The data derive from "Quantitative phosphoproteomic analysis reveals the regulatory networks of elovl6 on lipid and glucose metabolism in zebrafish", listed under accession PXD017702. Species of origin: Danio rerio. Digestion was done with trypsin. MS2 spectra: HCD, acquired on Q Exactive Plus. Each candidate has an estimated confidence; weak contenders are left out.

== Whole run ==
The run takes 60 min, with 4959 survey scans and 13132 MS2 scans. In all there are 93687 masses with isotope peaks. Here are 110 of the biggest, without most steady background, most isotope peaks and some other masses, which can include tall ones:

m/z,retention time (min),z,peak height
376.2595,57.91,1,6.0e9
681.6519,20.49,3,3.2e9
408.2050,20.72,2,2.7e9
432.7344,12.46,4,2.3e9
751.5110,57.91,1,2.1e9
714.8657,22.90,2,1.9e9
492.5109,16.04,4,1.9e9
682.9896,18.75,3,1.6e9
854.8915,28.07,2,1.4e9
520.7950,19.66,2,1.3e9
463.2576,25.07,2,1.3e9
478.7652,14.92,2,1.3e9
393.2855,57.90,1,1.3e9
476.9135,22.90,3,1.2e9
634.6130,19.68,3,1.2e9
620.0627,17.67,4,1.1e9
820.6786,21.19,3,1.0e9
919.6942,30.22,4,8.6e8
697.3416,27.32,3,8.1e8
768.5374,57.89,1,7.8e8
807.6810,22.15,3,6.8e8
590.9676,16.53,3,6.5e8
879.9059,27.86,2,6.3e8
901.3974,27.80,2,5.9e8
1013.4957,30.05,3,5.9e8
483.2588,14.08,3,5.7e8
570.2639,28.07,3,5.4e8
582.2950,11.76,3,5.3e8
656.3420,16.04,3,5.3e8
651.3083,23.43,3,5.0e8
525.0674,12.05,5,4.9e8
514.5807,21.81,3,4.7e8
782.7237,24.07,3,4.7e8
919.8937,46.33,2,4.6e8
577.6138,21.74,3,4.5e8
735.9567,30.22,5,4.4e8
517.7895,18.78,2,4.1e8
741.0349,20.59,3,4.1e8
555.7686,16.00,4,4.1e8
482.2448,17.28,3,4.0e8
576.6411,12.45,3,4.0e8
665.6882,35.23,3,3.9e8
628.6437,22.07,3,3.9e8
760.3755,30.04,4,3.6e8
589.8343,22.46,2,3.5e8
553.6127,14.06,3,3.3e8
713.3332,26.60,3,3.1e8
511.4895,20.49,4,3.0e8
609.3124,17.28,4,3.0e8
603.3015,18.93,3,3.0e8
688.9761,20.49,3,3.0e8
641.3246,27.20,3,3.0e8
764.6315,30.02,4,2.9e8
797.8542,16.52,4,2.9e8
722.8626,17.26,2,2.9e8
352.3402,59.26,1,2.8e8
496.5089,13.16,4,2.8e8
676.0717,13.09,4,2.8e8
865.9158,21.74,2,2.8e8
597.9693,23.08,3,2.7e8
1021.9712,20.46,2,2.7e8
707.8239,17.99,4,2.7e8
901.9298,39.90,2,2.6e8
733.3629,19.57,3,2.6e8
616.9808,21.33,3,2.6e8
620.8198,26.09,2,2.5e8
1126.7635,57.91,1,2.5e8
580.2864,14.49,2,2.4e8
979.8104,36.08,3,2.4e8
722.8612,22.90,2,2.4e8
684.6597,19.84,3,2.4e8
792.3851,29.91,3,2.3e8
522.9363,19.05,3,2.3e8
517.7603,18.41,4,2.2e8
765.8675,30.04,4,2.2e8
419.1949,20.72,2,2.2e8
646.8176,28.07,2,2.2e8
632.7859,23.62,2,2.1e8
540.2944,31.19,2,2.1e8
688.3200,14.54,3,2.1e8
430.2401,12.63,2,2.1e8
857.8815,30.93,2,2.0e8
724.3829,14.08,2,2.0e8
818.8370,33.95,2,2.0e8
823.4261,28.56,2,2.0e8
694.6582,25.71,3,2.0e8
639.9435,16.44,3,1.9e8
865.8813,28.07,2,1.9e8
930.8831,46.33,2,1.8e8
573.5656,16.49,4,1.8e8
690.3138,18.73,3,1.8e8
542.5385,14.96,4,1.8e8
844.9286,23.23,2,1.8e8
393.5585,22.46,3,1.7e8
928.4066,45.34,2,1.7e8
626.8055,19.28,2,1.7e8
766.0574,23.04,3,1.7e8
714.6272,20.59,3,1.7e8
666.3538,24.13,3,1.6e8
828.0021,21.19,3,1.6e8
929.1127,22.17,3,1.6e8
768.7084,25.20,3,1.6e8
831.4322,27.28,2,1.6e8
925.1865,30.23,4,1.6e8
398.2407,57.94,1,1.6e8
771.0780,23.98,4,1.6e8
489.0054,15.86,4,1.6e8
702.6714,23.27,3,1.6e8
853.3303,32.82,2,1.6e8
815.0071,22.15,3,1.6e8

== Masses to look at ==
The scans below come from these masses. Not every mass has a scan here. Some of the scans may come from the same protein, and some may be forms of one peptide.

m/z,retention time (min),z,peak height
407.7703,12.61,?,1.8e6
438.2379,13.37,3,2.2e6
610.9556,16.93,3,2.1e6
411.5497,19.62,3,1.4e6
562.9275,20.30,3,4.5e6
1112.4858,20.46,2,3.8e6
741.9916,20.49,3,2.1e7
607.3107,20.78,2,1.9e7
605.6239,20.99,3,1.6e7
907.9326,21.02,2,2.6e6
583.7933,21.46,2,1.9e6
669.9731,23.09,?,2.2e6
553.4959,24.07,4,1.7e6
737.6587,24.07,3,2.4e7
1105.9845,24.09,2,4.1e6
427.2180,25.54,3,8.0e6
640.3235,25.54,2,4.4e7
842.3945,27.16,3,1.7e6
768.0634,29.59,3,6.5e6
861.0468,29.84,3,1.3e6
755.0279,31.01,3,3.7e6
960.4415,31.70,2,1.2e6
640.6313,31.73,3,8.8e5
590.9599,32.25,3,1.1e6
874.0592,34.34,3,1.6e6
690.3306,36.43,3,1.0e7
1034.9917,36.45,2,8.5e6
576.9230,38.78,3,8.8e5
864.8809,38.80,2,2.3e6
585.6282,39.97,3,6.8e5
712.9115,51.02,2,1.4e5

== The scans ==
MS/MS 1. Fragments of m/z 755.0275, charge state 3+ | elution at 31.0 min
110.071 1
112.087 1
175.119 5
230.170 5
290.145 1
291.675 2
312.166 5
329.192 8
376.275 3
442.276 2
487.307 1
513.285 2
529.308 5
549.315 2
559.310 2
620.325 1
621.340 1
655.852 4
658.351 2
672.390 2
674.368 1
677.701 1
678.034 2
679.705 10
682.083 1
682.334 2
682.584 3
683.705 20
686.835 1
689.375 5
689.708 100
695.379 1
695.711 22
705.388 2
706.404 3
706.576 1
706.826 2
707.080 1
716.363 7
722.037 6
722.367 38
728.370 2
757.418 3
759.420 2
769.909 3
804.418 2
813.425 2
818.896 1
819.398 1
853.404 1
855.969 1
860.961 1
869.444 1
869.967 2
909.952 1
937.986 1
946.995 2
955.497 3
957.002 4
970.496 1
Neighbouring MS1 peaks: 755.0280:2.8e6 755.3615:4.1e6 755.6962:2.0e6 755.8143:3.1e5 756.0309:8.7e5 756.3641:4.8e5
Proposed peptide: (+229.16)-GISGQSLS(+79.97)RGSS(+79.97)VESLPGR, probability 0.75 or (+229.16)-GISGQS(+79.97)LSRGSS(+79.97)VESLPGR, probability 0.10 or (+229.16)-GISGQSLS(+79.97)RGS(+79.97)SVESLPGR, probability 0.10
The site of the modification is ambiguous.
Annotated peaks for the first candidate:
  112.087 R-NH3 immonium
  175.119 y1
  230.170 intact tag
  312.166 y3-NH3
  329.192 y3
  442.276 y4
  487.307 b3
  529.308 y5
  549.315 b9-H3PO4++
  621.340 b11-H3PO4++
  658.351 y6
  672.390 b5
  722.367 precursor-H3PO4+++
  757.418 y7
  759.420 b6
  818.896 b14-H3PO4++
  819.398 b14-H3PO4++ isotope
  970.496 y10-H3PO4

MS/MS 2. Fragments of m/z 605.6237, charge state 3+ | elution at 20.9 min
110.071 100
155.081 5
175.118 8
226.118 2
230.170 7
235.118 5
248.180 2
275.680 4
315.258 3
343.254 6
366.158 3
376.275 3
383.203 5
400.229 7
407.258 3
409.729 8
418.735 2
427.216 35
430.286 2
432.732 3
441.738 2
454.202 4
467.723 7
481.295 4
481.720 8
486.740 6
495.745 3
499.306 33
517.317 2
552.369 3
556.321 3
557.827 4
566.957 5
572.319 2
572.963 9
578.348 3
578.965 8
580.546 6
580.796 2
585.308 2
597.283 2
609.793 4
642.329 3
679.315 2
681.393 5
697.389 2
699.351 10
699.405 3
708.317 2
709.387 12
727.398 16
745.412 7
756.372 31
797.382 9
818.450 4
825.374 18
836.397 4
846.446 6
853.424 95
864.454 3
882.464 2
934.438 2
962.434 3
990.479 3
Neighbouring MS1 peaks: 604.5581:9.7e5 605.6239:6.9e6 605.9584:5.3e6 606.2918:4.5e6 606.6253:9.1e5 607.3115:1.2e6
Proposed peptide: (+229.16)-ISS(+79.97)PMHPGGGGQPQR, probability 0.98
Annotated peaks:
  110.071 H immonium
  155.081 int(PG)
  175.118 y1
  226.118 int(QP)
  230.170 intact tag
  235.118 int(HP)
  315.258 a1
  343.254 b1
  366.158 int(PMH)
  383.203 y3-NH3
  400.229 y3
  427.216 y9++
  430.286 b2
  432.732 b6-H3PO4++
  454.202 int(PGGGGQ)
  481.720 b6++
  495.745 y10++
  499.306 b3-H3PO4
  572.963 precursor-H3PO4+++
  585.308 y5
  597.283 b3
  609.793 y12++
  642.329 y6
  699.351 y7
  708.317 b12++
  727.398 b5-H3PO4
  756.372 y8
  797.382 a5
  825.374 b5
  836.397 y9-NH3
  853.424 y9
  864.454 b6-H3PO4
  934.438 a6
  962.434 b6
  990.479 y10

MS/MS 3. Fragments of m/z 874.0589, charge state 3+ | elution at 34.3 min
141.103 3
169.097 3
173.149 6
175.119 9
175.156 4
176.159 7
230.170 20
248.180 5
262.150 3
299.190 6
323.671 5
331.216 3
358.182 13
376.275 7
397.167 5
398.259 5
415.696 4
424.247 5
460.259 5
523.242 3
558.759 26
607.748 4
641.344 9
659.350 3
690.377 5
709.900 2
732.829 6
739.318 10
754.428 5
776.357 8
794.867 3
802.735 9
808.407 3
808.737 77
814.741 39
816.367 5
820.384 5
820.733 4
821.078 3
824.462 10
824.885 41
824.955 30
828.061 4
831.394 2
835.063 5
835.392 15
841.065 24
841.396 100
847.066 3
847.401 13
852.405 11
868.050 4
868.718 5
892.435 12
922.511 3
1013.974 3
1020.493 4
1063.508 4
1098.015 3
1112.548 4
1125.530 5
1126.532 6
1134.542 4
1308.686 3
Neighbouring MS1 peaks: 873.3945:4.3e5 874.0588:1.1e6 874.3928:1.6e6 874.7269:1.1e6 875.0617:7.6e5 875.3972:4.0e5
Proposed peptide: (+229.16)-S(+79.97)VQDLPAIGTDASQDS(+79.97)RNNSR, probability 0.98
Annotated peaks:
  175.119 y1
  230.170 intact tag
  262.150 y2
  323.671 y5++
  358.182 y3-H2O
  397.167 b1
  398.259 b2-H3PO4
  415.696 y7-H3PO4++
  523.242 y9-H3PO4++
  558.759 y10-H3PO4++
  607.748 y10++
  641.344 b4-H3PO4
  739.318 b4
  754.428 b5-H3PO4
  841.396 precursor-H3PO4+++
  852.405 b5
  868.050 precursor-H2O+++
  892.435 y17-H3PO4++
  922.511 b7-H3PO4
  1013.974 y19-H3PO4++
  1020.493 b7
  1063.508 y20-H3PO4++
  1308.686 b11-H3PO4

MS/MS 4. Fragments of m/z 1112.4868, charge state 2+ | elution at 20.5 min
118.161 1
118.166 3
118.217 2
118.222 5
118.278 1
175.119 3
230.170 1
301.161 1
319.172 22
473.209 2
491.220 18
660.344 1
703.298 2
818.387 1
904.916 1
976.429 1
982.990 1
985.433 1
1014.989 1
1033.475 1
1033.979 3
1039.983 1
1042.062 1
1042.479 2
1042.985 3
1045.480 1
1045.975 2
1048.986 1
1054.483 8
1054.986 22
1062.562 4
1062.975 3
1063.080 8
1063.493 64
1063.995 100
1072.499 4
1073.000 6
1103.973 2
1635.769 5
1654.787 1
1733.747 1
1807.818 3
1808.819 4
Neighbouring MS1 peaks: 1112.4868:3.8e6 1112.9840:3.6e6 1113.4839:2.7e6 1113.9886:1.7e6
Proposed peptide: (+229.16)-S(+79.97)YSRFNQSQNPDGDGSR, probability 0.30 or (+229.16)-SYSRFNQS(+79.97)QNPDGDGSR, probability 0.30 or (+229.16)-SYS(+79.97)RFNQSQNPDGDGSR, probability 0.25
The site of the modification is ambiguous.
Annotated peaks for the first candidate:
  175.119 y1
  230.170 intact tag
  301.161 y3-H2O
  319.172 y3
  473.209 y9++
  491.220 y5
  703.298 y7
  818.387 b12-H3PO4++
  1063.493 precursor-H3PO4++
  1063.995 precursor-H3PO4++ isotope
  1103.973 precursor-NH3++
  1635.769 b12-H3PO4
  1733.747 b12
  1807.818 b14-H3PO4
  1808.819 b14-H3PO4 isotope

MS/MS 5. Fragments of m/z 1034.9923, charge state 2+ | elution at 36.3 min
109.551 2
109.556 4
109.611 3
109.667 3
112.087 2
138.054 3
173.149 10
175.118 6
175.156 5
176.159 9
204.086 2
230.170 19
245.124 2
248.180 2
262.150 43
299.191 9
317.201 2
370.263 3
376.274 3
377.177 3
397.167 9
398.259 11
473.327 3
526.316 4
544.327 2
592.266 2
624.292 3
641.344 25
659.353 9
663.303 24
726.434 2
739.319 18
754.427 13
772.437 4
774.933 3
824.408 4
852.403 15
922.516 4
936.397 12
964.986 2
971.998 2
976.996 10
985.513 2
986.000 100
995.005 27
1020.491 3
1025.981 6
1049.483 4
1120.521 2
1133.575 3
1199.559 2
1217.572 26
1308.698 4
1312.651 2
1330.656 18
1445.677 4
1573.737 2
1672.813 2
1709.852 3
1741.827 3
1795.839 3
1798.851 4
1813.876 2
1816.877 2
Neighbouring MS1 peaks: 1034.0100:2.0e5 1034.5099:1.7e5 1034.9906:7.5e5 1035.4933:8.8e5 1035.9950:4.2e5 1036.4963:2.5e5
Relative to scan 3, this peptide measures about 551.18 Da lighter. The peaks in common include that scan's b1, b4, b5, b7, y1 and y2.
Proposed peptide: (+229.16)-S(+79.97)VQDLPAIGTDASQDSR, probability 0.99
Annotated peaks:
  112.087 R-NH3 immonium
  175.118 y1
  230.170 intact tag
  245.124 y2-NH3
  262.150 y2
  377.177 y3
  397.167 b1
  398.259 b2-H3PO4
  526.316 b3-H3PO4
  592.266 y5
  624.292 b3
  641.344 b4-H3PO4
  663.303 y6
  739.319 b4
  754.427 b5-H3PO4
  824.408 a5
  852.403 b5
  922.516 b7-H3PO4
  936.397 y9
  986.000 precursor-H3PO4++
  1020.491 b7
  1025.981 precursor-H2O++
  1049.483 y10
  1120.521 y11
  1133.575 b8
  1199.559 y12-H2O
  1217.572 y12
  1308.698 b11-H3PO4
  1312.651 y13-H2O
  1330.656 y13
  1445.677 y14
  1573.737 y15
  1672.813 y16
  1709.852 b15-H3PO4

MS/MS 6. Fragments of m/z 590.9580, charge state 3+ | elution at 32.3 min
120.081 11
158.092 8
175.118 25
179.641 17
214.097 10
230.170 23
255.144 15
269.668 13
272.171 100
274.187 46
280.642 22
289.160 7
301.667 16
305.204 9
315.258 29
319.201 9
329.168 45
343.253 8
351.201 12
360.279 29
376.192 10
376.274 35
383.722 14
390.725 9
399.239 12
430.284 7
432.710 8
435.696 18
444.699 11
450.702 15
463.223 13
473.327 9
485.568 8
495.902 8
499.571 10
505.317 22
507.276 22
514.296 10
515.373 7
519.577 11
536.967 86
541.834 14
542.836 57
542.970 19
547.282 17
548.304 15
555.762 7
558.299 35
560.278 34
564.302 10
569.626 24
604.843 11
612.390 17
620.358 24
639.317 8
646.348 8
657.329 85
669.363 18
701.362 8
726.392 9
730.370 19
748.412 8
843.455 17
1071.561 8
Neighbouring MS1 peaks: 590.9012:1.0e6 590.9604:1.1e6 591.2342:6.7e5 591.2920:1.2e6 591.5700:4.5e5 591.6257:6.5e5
Proposed peptide: (+229.16)-RM(+15.99)S(+79.97)VELSELEPR, probability 0.99
Annotated peaks:
  158.092 y1-NH3
  175.118 y1
  230.170 intact tag
  255.144 y2-NH3
  272.171 y2
  301.667 b3-H3PO4++
  351.201 b4-H3PO4++
  514.296 y4
  555.762 b7-H2O++
  558.299 precursor-H3PO4+++
  569.626 precursor-CH4SO+++
  701.362 b10-H3PO4++
  730.370 y6
  843.455 y7
  1071.561 y9

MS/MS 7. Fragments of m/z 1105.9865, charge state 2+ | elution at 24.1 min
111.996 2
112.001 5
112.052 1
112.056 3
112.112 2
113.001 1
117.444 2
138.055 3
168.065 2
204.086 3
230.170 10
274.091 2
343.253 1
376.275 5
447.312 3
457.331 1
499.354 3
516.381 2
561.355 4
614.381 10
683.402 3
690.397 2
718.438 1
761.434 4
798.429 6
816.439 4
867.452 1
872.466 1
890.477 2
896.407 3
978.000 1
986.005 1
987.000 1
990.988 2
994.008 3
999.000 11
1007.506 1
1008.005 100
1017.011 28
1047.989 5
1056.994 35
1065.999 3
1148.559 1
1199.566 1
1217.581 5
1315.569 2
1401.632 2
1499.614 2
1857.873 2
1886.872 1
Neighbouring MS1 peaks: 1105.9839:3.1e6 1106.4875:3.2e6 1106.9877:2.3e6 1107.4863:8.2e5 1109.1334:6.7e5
Proposed peptide: (+229.16)-LRDS(+79.97)DS(+79.97)EEEAENAK(+229.16), probability 0.99
Annotated peaks:
  230.170 intact tag
  343.253 b1
  376.275 y1
  447.312 y2
  499.354 b2
  561.355 y3
  614.381 b3
  683.402 b4-H3PO4
  690.397 y4
  761.434 y5
  798.429 b5-H3PO4
  872.466 y6-H2O
  890.477 y6
  896.407 b5
  1056.994 precursor-H3PO4++
  1148.559 y8
  1217.581 y9-H3PO4
  1315.569 y9
  1499.614 y11-H3PO4

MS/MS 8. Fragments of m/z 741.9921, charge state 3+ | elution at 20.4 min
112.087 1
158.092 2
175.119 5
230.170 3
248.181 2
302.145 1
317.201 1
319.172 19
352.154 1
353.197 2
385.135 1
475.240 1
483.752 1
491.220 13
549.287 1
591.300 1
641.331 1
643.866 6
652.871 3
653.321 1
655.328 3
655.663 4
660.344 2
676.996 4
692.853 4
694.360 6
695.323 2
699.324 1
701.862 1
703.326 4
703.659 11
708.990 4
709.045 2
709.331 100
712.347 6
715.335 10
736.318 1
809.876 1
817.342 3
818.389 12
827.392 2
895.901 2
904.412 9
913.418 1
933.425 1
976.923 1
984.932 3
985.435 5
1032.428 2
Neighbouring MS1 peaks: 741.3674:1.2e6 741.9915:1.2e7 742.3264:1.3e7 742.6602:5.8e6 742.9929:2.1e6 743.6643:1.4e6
Proposed peptide: (+229.16)-SYS(+79.97)RFNQSQNPDGDGSR, probability 0.90 or (+229.16)-S(+79.97)YSRFNQSQNPDGDGSR, probability 0.05
The site of the modification is ambiguous.
Annotated peaks for the first candidate:
  112.087 R-NH3 immonium
  158.092 y1-NH3
  175.119 y1
  230.170 intact tag
  302.145 y3-NH3
  317.201 b1
  319.172 y3
  352.154 y7++
  353.197 b4-H3PO4++
  385.135 int(PDGD)
  483.752 b6-H3PO4++
  491.220 y5
  549.287 b3-H3PO4
  591.300 b8-H3PO4++
  655.328 b9-H3PO4++
  709.331 precursor-H3PO4+++
  712.347 b10-H3PO4++
  736.318 precursor-NH3+++
  817.342 y8
  818.389 b12-H3PO4++
  904.412 b14-H3PO4++
  1032.428 y10

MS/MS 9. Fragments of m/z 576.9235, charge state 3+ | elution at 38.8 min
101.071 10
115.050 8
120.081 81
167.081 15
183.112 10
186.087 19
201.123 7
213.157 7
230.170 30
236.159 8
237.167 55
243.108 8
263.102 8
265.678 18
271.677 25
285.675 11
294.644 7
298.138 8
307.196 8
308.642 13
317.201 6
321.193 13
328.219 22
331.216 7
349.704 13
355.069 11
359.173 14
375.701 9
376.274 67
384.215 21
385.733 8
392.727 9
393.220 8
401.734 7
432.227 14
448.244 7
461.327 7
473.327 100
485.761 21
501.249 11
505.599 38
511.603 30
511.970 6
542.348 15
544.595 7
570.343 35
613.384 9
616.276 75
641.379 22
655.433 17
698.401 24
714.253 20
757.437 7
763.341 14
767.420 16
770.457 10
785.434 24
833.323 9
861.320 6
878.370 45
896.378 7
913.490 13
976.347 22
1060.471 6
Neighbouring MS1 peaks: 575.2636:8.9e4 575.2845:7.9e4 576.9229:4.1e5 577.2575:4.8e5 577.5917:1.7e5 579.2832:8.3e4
Proposed peptide: (+229.16)-SDS(+79.97)DFDLS(+79.97)PK(+229.16), probability 0.99
Annotated peaks:
  120.081 F immonium
  230.170 intact tag
  237.167 y2++
  263.102 int(DF)
  271.677 y3-H3PO4++
  317.201 b1
  328.219 y4-H3PO4++
  376.274 y1
  385.733 y5-H3PO4++
  432.227 b2
  473.327 y2
  501.249 b3-H3PO4
  542.348 y3-H3PO4
  616.276 b4-H3PO4
  655.433 y4-H3PO4
  714.253 b4
  763.341 b5-H3PO4
  770.457 y5-H3PO4
  833.323 a5
  861.320 b5
  878.370 b6-H3PO4
  976.347 b6

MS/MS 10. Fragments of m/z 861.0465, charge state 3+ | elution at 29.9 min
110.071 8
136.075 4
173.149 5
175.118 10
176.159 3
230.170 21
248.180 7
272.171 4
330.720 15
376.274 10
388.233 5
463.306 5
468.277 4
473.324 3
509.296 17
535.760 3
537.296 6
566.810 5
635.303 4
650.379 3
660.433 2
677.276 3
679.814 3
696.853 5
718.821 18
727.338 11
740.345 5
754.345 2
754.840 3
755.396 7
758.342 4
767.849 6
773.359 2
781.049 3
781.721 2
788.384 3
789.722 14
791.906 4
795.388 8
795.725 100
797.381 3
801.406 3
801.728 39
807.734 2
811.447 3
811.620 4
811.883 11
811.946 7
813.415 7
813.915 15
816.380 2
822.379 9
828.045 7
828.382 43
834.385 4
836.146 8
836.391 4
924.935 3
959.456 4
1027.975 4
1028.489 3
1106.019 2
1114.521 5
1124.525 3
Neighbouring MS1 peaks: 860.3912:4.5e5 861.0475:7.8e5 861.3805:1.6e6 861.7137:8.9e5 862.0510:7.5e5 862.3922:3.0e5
Proposed peptide: (+229.16)-THS(+79.97)LC(+57.02)NS(+79.97)MEDLEDQK(+229.16)R, probability 0.95
Annotated peaks:
  110.071 H immonium
  175.118 y1
  230.170 intact tag
  330.720 y3++
  388.233 y4++
  468.277 b2
  509.296 y6++
  537.296 b3-H3PO4
  566.810 y7++
  650.379 b4-H3PO4
  660.433 y3
  696.853 y9++
  788.384 y11-H3PO4++
  828.382 precursor-H3PO4+++
  924.935 y13-H3PO4++

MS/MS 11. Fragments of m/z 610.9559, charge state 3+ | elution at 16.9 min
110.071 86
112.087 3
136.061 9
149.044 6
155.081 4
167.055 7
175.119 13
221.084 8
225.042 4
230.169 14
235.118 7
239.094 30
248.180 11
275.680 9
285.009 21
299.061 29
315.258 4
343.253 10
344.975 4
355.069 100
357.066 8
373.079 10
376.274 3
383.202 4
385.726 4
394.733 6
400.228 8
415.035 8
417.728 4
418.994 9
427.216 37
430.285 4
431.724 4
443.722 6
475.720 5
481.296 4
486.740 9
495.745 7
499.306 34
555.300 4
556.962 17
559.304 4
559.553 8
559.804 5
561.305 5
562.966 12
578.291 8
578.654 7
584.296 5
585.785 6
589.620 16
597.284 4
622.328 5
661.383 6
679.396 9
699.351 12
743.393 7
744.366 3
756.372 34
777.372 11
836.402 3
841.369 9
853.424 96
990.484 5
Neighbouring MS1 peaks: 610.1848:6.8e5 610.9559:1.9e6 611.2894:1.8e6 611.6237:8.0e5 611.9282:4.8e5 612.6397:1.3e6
Against scan 2, the neutral mass is about 16.00 Da heavier. Shared peaks include that scan's y1, y3, y7, y8, y9, y9++, y10 and y10++. Shifted by that mass: that scan's b5 to 841.369.
Proposed peptide: (+229.16)-ISS(+79.97)PM(+15.99)HPGGGGQPQR, probability 0.98
Annotated peaks:
  110.071 H immonium
  112.087 R-NH3 immonium
  155.081 int(PG)
  175.119 y1
  230.169 intact tag
  235.118 int(HP)
  315.258 a1
  343.253 b1
  383.202 y3-NH3
  400.228 y3
  427.216 y9++
  430.285 b2
  495.745 y10++
  499.306 b3-H3PO4
  578.291 precursor-H3PO4+++
  589.620 precursor-CH4SO+++
  597.284 b3
  699.351 y7
  743.393 b5-H3PO4
  756.372 y8
  777.372 b5-CH4SO
  836.402 y9-NH3
  841.369 b5
  853.424 y9
  990.484 y10

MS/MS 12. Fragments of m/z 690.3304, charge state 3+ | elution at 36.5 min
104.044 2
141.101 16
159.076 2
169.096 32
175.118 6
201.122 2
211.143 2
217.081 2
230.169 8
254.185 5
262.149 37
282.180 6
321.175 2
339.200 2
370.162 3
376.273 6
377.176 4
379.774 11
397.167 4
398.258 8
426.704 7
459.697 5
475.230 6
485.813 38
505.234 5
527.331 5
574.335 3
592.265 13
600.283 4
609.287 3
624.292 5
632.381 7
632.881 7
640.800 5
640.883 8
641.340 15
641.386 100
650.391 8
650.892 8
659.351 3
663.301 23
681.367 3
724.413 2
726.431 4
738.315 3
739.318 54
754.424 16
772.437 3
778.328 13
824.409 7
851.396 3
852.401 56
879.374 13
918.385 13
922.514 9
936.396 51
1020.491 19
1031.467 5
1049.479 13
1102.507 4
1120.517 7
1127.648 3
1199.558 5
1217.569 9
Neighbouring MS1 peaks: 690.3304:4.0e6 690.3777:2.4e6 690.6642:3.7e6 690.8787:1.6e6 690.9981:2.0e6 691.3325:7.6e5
The same neutral mass as scan 5, at another charge and at about the same time. Recurring here: that scan's y2, y3, y5, y6, y9, y10, y11 and y12.
Proposed peptide: (+229.16)-S(+79.97)VQDLPAIGTDASQDSR, probability 0.99
Annotated peaks:
  141.101 int(PA-CO)
  159.076 int(GT)
  169.096 int(PA)
  175.118 y1
  211.143 int(LP)
  217.081 int(TD)
  230.169 intact tag
  262.149 y2
  282.180 int(LPA)
  339.200 int(PAIG)
  377.176 y3
  397.167 b1
  398.258 b2-H3PO4
  459.697 y9-H2O++
  505.234 y4
  592.265 y5
  600.283 y12-H2O++
  609.287 y12++
  624.292 b3
  641.340 b4-H3PO4
  663.301 y6
  739.318 b4
  754.424 b5-H3PO4
  778.328 y7
  824.409 a5
  852.401 b5
  879.374 y8
  918.385 y9-H2O
  922.514 b7-H3PO4
  936.396 y9
  1020.491 b7
  1031.467 y10-H2O
  1049.479 y10
  1102.507 y11-H2O
  1120.517 y11
  1199.558 y12-H2O
  1217.569 y12

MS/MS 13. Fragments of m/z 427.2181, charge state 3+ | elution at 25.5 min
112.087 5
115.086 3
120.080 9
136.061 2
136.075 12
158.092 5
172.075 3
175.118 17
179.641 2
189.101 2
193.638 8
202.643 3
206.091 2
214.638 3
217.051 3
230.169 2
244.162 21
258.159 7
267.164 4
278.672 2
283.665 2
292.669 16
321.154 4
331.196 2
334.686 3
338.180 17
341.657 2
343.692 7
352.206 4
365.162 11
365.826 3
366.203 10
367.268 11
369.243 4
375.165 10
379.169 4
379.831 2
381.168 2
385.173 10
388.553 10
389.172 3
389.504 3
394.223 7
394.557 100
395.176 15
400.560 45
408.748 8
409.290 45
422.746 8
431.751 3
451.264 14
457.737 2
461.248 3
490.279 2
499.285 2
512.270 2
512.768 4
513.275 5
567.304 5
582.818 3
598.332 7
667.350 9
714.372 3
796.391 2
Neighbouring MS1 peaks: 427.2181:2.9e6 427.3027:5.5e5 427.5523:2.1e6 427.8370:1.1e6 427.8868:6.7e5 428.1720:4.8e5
Proposed peptide: (+229.16)-RES(+79.97)FLYR, probability 0.99
Annotated peaks:
  112.087 R-NH3 immonium
  120.080 F immonium
  136.075 Y immonium
  158.092 y1-NH3
  175.118 y1
  193.638 b1++
  230.169 intact tag
  258.159 b2++
  292.669 b3-H3PO4++
  321.154 y2-NH3
  338.180 y2
  341.657 b3++
  366.203 b4-H3PO4++
  394.557 precursor-H3PO4+++
  422.746 b5-H3PO4++
  451.264 y3
  598.332 y4
  667.350 y5-H3PO4
  796.391 y6-H3PO4

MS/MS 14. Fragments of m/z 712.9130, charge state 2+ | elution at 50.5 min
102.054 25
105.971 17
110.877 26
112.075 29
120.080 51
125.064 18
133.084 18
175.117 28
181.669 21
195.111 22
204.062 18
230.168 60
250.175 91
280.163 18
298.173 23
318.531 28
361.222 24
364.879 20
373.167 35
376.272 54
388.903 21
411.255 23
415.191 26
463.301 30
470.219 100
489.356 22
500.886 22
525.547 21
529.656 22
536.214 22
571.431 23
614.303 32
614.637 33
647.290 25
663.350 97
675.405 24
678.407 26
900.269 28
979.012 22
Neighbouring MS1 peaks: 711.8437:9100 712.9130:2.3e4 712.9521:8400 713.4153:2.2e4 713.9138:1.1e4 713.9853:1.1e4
Proposed peptide: unassigned

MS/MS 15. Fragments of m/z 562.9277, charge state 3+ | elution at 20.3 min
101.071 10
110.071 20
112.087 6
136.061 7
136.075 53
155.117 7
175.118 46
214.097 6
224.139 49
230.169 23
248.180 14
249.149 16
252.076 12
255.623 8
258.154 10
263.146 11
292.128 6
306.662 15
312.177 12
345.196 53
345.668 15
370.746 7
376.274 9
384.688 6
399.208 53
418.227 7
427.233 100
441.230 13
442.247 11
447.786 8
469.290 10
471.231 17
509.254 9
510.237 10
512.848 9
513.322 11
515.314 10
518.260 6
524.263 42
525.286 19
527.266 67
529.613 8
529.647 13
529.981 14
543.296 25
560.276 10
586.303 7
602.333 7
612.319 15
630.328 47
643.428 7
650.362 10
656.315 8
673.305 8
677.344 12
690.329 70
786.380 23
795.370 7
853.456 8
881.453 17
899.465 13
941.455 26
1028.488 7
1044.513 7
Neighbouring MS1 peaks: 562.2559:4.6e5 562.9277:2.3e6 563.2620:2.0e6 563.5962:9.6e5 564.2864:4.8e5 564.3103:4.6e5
Proposed peptide: (+229.16)-DPTSSS(+79.97)LYQSHR, probability 0.70 or (+229.16)-DPTS(+79.97)SSLYQSHR, probability 0.15 or (+229.16)-DPTSS(+79.97)SLYQSHR, probability 0.15
The site of the modification is ambiguous.
Annotated peaks for the first candidate:
  101.071 Q immonium
  110.071 H immonium
  112.087 R-NH3 immonium
  136.075 Y immonium
  175.118 y1
  230.169 intact tag
  255.623 y4-NH3++
  292.128 int(YQ)
  312.177 y2
  345.196 b1
  345.668 y5++
  399.208 y3
  442.247 b2
  509.254 y4-H2O
  510.237 y4-NH3
  525.286 b3-H2O
  527.266 y4
  543.296 b3
  602.333 a4
  612.319 b4-H2O
  630.328 b4
  673.305 y5-NH3
  690.329 y5
  786.380 b6-H3PO4
  899.465 b7-H3PO4

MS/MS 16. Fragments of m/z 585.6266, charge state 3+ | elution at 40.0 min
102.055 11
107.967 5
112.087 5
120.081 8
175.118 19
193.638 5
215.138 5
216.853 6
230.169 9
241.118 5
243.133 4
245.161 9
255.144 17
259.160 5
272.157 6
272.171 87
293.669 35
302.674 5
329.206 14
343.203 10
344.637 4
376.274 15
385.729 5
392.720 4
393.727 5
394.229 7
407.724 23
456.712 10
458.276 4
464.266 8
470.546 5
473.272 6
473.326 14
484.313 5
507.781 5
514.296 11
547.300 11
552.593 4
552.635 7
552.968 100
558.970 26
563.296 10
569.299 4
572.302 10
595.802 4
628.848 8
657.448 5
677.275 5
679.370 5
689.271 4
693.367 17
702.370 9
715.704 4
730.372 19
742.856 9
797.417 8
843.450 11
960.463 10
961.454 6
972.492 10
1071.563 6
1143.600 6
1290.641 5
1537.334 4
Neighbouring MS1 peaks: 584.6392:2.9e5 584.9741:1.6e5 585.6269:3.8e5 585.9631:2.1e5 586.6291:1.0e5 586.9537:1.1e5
Relative to scan 6, the neutral mass is about 15.99 Da lighter. The peaks in common include scan 6's y1, y2, y4, y6, y7 and y9.
Proposed peptide: (+229.16)-RMS(+79.97)VELSELEPR, probability 0.99
Annotated peaks:
  102.055 E immonium
  112.087 R-NH3 immonium
  175.118 y1
  193.638 b1++
  215.138 int(EL-CO)
  230.169 intact tag
  243.133 int(EL)
  255.144 y2-NH3
  259.160 b2++
  272.171 y2
  293.669 b3-H3PO4++
  343.203 b4-H3PO4++
  407.724 b5-H3PO4++
  456.712 b5++
  464.266 b6-H3PO4++
  507.781 b7-H3PO4++
  514.296 y4
  552.968 precursor-H3PO4+++
  572.302 b8-H3PO4++
  628.848 b9-H3PO4++
  693.367 b10-H3PO4++
  730.372 y6
  843.450 y7
  972.492 y8
  1071.563 y9
  1143.600 b8-H3PO4

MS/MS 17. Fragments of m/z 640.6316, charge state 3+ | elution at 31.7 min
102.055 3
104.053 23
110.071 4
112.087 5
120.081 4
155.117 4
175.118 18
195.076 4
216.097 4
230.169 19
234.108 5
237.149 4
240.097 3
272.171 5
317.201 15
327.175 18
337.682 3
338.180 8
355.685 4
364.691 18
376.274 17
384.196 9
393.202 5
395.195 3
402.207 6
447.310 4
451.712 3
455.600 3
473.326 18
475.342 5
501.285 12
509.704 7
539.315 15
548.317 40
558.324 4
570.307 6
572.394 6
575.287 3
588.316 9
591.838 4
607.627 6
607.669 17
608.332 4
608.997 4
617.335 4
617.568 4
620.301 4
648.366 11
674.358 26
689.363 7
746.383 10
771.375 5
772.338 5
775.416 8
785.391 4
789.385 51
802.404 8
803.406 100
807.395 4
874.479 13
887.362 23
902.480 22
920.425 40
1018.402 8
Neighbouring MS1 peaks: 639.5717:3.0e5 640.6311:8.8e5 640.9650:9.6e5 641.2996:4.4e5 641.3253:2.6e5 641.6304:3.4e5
Proposed peptide: (+229.16)-SPSSTGGVMN(+0.98)GS(+79.97)PLYR, probability 0.90
Annotated peaks:
  104.053 M immonium
  112.087 R-NH3 immonium
  175.118 y1
  216.097 int(TGG)
  230.169 intact tag
  317.201 b1
  337.682 y6-H3PO4++
  338.180 y2
  395.195 y7-H3PO4++
  501.285 b3
  509.704 y8++
  548.317 y4
  570.307 b4-H2O
  588.316 b4
  617.335 y5-H3PO4
  674.358 y6-H3PO4
  689.363 b5
  746.383 b6
  772.338 y6
  775.416 a7
  785.391 b7-H2O
  789.385 y7-H3PO4
  803.406 b7
  874.479 a8
  887.362 y7
  902.480 b8
  920.425 y8-H3PO4
  1018.402 y8

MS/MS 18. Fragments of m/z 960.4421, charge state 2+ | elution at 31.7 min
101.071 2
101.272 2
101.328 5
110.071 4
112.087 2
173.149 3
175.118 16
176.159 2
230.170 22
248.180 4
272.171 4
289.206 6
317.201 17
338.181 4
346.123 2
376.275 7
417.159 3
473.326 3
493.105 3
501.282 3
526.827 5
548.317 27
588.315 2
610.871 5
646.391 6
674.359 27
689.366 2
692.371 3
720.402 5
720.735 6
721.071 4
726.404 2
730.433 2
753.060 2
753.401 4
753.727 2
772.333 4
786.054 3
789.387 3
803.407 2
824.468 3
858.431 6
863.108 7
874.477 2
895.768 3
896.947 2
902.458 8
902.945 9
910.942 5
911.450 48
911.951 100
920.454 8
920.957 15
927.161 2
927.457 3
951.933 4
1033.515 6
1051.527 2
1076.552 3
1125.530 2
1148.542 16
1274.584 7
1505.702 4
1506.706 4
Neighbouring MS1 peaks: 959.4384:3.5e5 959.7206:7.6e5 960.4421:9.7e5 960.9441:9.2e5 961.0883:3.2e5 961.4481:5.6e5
Same neutral mass as scan 17, in a different charge state and at about the same time. Shared peaks include scan 17's b3, b4, b5, b7, y1, y2, y4 and y6.
Proposed peptide: (+229.16)-SPSSTGGVMN(+0.98)GS(+79.97)PLYR, probability 0.90
Annotated peaks:
  112.087 R-NH3 immonium
  175.118 y1
  230.170 intact tag
  289.206 a1
  317.201 b1
  338.181 y2
  501.282 b3
  548.317 y4
  588.315 b4
  674.359 y6-H3PO4
  689.366 b5
  772.333 y6
  789.387 y7-H3PO4
  803.407 b7
  911.450 precursor-H3PO4++
  911.951 precursor-H3PO4++ isotope
  951.933 precursor-NH3++
  1033.515 b9
  1148.542 b10
  1274.584 b12-H3PO4
  1505.702 y15-H3PO4
  1506.706 y15-H3PO4 isotope

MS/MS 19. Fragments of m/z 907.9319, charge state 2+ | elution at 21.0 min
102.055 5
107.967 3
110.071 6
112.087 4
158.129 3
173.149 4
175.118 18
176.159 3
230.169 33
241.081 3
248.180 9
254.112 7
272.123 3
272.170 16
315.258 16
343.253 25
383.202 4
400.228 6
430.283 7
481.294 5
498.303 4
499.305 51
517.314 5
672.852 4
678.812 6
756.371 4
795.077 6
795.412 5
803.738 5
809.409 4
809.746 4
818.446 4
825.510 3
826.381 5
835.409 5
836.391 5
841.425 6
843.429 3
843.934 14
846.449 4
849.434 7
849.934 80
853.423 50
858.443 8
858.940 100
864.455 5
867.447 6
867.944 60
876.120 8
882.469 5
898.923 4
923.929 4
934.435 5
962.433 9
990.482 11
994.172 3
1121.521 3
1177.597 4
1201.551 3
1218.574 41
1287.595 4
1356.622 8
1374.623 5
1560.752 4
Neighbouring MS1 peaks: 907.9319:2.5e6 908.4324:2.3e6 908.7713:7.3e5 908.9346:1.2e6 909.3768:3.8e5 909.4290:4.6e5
Same neutral mass as scan 2, at another charge and at about the same time. The peaks in common include scan 2's b1, b2, b6, y1, y3, y8, y9 and y10.
Proposed peptide: (+229.16)-ISS(+79.97)PMHPGGGGQPQR, probability 0.98
Annotated peaks:
  110.071 H immonium
  112.087 R-NH3 immonium
  175.118 y1
  230.169 intact tag
  315.258 a1
  343.253 b1
  383.202 y3-NH3
  400.228 y3
  430.283 b2
  499.305 b3-H3PO4
  756.371 y8
  836.391 y9-NH3
  853.423 y9
  858.940 precursor-H3PO4++
  864.455 b6-H3PO4
  898.923 precursor-H2O++
  934.435 a6
  962.433 b6
  990.482 y10
  1121.521 y11
  1201.551 y12-NH3
  1218.574 y12
  1374.623 y14-H3PO4

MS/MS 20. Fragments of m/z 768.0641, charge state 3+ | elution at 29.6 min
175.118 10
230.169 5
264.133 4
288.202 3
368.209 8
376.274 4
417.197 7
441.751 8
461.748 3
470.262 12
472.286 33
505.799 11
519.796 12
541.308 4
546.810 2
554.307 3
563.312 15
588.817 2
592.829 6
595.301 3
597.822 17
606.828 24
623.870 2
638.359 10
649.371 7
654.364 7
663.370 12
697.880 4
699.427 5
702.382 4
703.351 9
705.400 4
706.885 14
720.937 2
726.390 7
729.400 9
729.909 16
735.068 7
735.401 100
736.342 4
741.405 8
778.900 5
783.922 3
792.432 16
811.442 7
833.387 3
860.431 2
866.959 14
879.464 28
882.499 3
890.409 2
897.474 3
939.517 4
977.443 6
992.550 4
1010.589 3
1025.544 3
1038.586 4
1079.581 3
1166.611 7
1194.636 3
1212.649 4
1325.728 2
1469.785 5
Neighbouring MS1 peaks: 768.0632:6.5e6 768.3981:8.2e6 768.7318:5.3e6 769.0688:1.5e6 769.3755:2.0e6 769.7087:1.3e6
Proposed peptide: (+229.16)-RAPQAEGVSSISGPPS(+79.97)PSLR, probability 0.99
Annotated peaks:
  175.118 y1
  230.169 intact tag
  288.202 y2
  368.209 y7-H3PO4++
  417.197 y7++
  441.751 b6++
  461.748 b7-NH3++
  470.262 b7++
  472.286 y4
  519.796 b8++
  541.308 y5-H3PO4
  554.307 b9-H2O++
  563.312 b9++
  597.822 b10-H2O++
  606.828 b10++
  638.359 y6-H3PO4
  654.364 b11-H2O++
  663.370 b11++
  697.880 b12-H2O++
  706.885 b12++
  726.390 b13-H2O++
  735.401 b13++
  736.342 y6
  783.922 b14++
  792.432 y8-H3PO4
  833.387 y7
  866.959 b16-H3PO4++
  879.464 y9-H3PO4
  882.499 b6
  890.409 y8
  939.517 b7
  977.443 y9
  992.550 y10-H3PO4
  1010.589 a8
  1038.586 b8
  1079.581 y11-H3PO4
  1166.611 y12-H3PO4
  1194.636 b10-H2O
  1212.649 b10
  1325.728 b11
  1469.785 b13

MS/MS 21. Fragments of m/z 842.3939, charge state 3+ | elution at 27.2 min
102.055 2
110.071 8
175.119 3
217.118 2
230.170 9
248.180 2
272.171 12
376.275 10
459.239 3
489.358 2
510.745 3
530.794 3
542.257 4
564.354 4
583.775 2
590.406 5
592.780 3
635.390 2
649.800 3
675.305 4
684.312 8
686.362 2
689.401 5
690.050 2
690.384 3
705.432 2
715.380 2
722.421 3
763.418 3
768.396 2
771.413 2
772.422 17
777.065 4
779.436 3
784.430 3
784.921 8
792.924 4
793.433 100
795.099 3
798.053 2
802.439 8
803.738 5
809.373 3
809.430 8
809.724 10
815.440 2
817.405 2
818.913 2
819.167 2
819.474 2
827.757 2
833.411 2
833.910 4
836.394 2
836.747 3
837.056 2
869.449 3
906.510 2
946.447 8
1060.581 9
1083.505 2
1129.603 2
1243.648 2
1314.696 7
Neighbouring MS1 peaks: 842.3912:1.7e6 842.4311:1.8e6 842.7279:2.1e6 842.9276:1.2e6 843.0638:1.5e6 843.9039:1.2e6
Proposed peptide: (+229.16)-NDINMEHTNS(+79.97)PGSNDTIK(+229.16), probability 0.99
Annotated peaks:
  102.055 E immonium
  110.071 H immonium
  230.170 intact tag
  376.275 y1
  459.239 b2
  489.358 y2
  530.794 y8++
  542.257 b7++
  583.775 b8-H2O++
  590.406 y3
  592.780 b8++
  649.800 b9++
  684.312 b10-H3PO4++
  686.362 b4
  705.432 y4
  817.405 b5
  819.474 y5
  836.394 precursor-H2O+++
  906.510 y6
  946.447 b6
  1060.581 y8
  1083.505 b7
  1129.603 y9-H3PO4
  1243.648 y10-H3PO4

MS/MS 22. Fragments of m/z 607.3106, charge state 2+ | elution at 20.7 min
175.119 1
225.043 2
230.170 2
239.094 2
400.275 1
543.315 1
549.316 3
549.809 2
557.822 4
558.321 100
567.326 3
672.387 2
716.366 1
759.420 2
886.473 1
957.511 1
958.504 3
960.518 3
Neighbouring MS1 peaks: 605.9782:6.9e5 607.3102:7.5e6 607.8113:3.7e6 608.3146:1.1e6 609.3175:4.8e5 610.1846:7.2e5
Proposed peptide: (+229.16)-GISGQSLS(+79.97)R, probability 0.95
Annotated peaks:
  175.119 y1
  230.170 intact tag
  400.275 b2
  558.321 precursor-H3PO4++
  672.387 b5
  716.366 y7-H3PO4
  759.420 b6

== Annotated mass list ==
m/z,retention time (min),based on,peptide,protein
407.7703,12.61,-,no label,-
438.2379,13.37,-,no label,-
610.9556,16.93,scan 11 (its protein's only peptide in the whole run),(+229.16)-ISS(+79.97)PM(+15.99)HPGGGGQPQR,supt5h (rests on one peptide)
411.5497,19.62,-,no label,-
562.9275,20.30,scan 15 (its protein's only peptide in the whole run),(+229.16)-DPTSSS(+79.97)LYQSHR (site uncertain),Uncharacterized protein LOC557813 (A0A8M1NLD2) (rests on one peptide)
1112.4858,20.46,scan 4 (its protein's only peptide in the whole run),(+229.16)-S(+79.97)YSRFNQSQNPDGDGSR (site uncertain),tfr1b (rests on one peptide)
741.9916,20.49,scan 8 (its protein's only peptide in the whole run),(+229.16)-SYS(+79.97)RFNQSQNPDGDGSR (site uncertain),tfr1b (rests on one peptide)
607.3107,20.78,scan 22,(+229.16)-GISGQSLS(+79.97)R,map3k7
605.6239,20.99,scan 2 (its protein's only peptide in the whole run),(+229.16)-ISS(+79.97)PMHPGGGGQPQR,supt5h (rests on one peptide)
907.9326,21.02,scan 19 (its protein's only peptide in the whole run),(+229.16)-ISS(+79.97)PMHPGGGGQPQR,supt5h (rests on one peptide)
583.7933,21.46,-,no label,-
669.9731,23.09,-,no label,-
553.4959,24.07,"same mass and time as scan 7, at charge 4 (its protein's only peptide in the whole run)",(+229.16)-LRDS(+79.97)DS(+79.97)EEEAENAK(+229.16),yju2 (rests on one peptide)
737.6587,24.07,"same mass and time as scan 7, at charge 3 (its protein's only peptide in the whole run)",(+229.16)-LRDS(+79.97)DS(+79.97)EEEAENAK(+229.16),yju2 (rests on one peptide)
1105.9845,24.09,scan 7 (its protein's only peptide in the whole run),(+229.16)-LRDS(+79.97)DS(+79.97)EEEAENAK(+229.16),yju2 (rests on one peptide)
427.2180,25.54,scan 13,(+229.16)-RES(+79.97)FLYR,pde4cb
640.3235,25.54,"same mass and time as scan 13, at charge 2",(+229.16)-RES(+79.97)FLYR,pde4cb
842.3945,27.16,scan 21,(+229.16)-NDINMEHTNS(+79.97)PGSNDTIK(+229.16),map3k7
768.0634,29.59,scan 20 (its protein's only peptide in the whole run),(+229.16)-RAPQAEGVSSISGPPS(+79.97)PSLR,zfc3h1 (rests on one peptide)
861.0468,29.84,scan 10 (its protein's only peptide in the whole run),(+229.16)-THS(+79.97)LC(+57.02)NS(+79.97)MEDLEDQK(+229.16)R,kaznb (rests on one peptide)
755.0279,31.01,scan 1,(+229.16)-GISGQSLS(+79.97)RGSS(+79.97)VESLPGR (site uncertain),map3k7
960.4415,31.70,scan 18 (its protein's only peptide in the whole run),(+229.16)-SPSSTGGVMN(+0.98)GS(+79.97)PLYR,nherf2 (rests on one peptide)
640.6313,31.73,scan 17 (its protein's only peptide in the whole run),(+229.16)-SPSSTGGVMN(+0.98)GS(+79.97)PLYR,nherf2 (rests on one peptide)
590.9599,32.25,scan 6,(+229.16)-RM(+15.99)S(+79.97)VELSELEPR,map3k7
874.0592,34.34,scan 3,(+229.16)-S(+79.97)VQDLPAIGTDASQDS(+79.97)RNNSR,map3k7
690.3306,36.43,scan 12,(+229.16)-S(+79.97)VQDLPAIGTDASQDSR,map3k7
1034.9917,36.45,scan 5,(+229.16)-S(+79.97)VQDLPAIGTDASQDSR,map3k7
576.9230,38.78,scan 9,(+229.16)-SDS(+79.97)DFDLS(+79.97)PK(+229.16),pde4cb
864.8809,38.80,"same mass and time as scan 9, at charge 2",(+229.16)-SDS(+79.97)DFDLS(+79.97)PK(+229.16),pde4cb
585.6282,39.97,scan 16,(+229.16)-RMS(+79.97)VELSELEPR,map3k7
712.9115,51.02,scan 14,no label,-

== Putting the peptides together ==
- Scans 1, 3, 5, 6, 12, 16, 21 and 22: 6 peptides of Mitogen-activated protein kinase kinase kinase 7 (map3k7, A0A8M3AT57). These scans cover residues 318-335, 342-360, 371-382 and 425-445 of its 578 residues.
- Scans 9 and 13: 2 peptides of Phosphodiesterase (pde4cb, A0A0R4IMH2). These scans cover residues 59-75 of its 680 residues.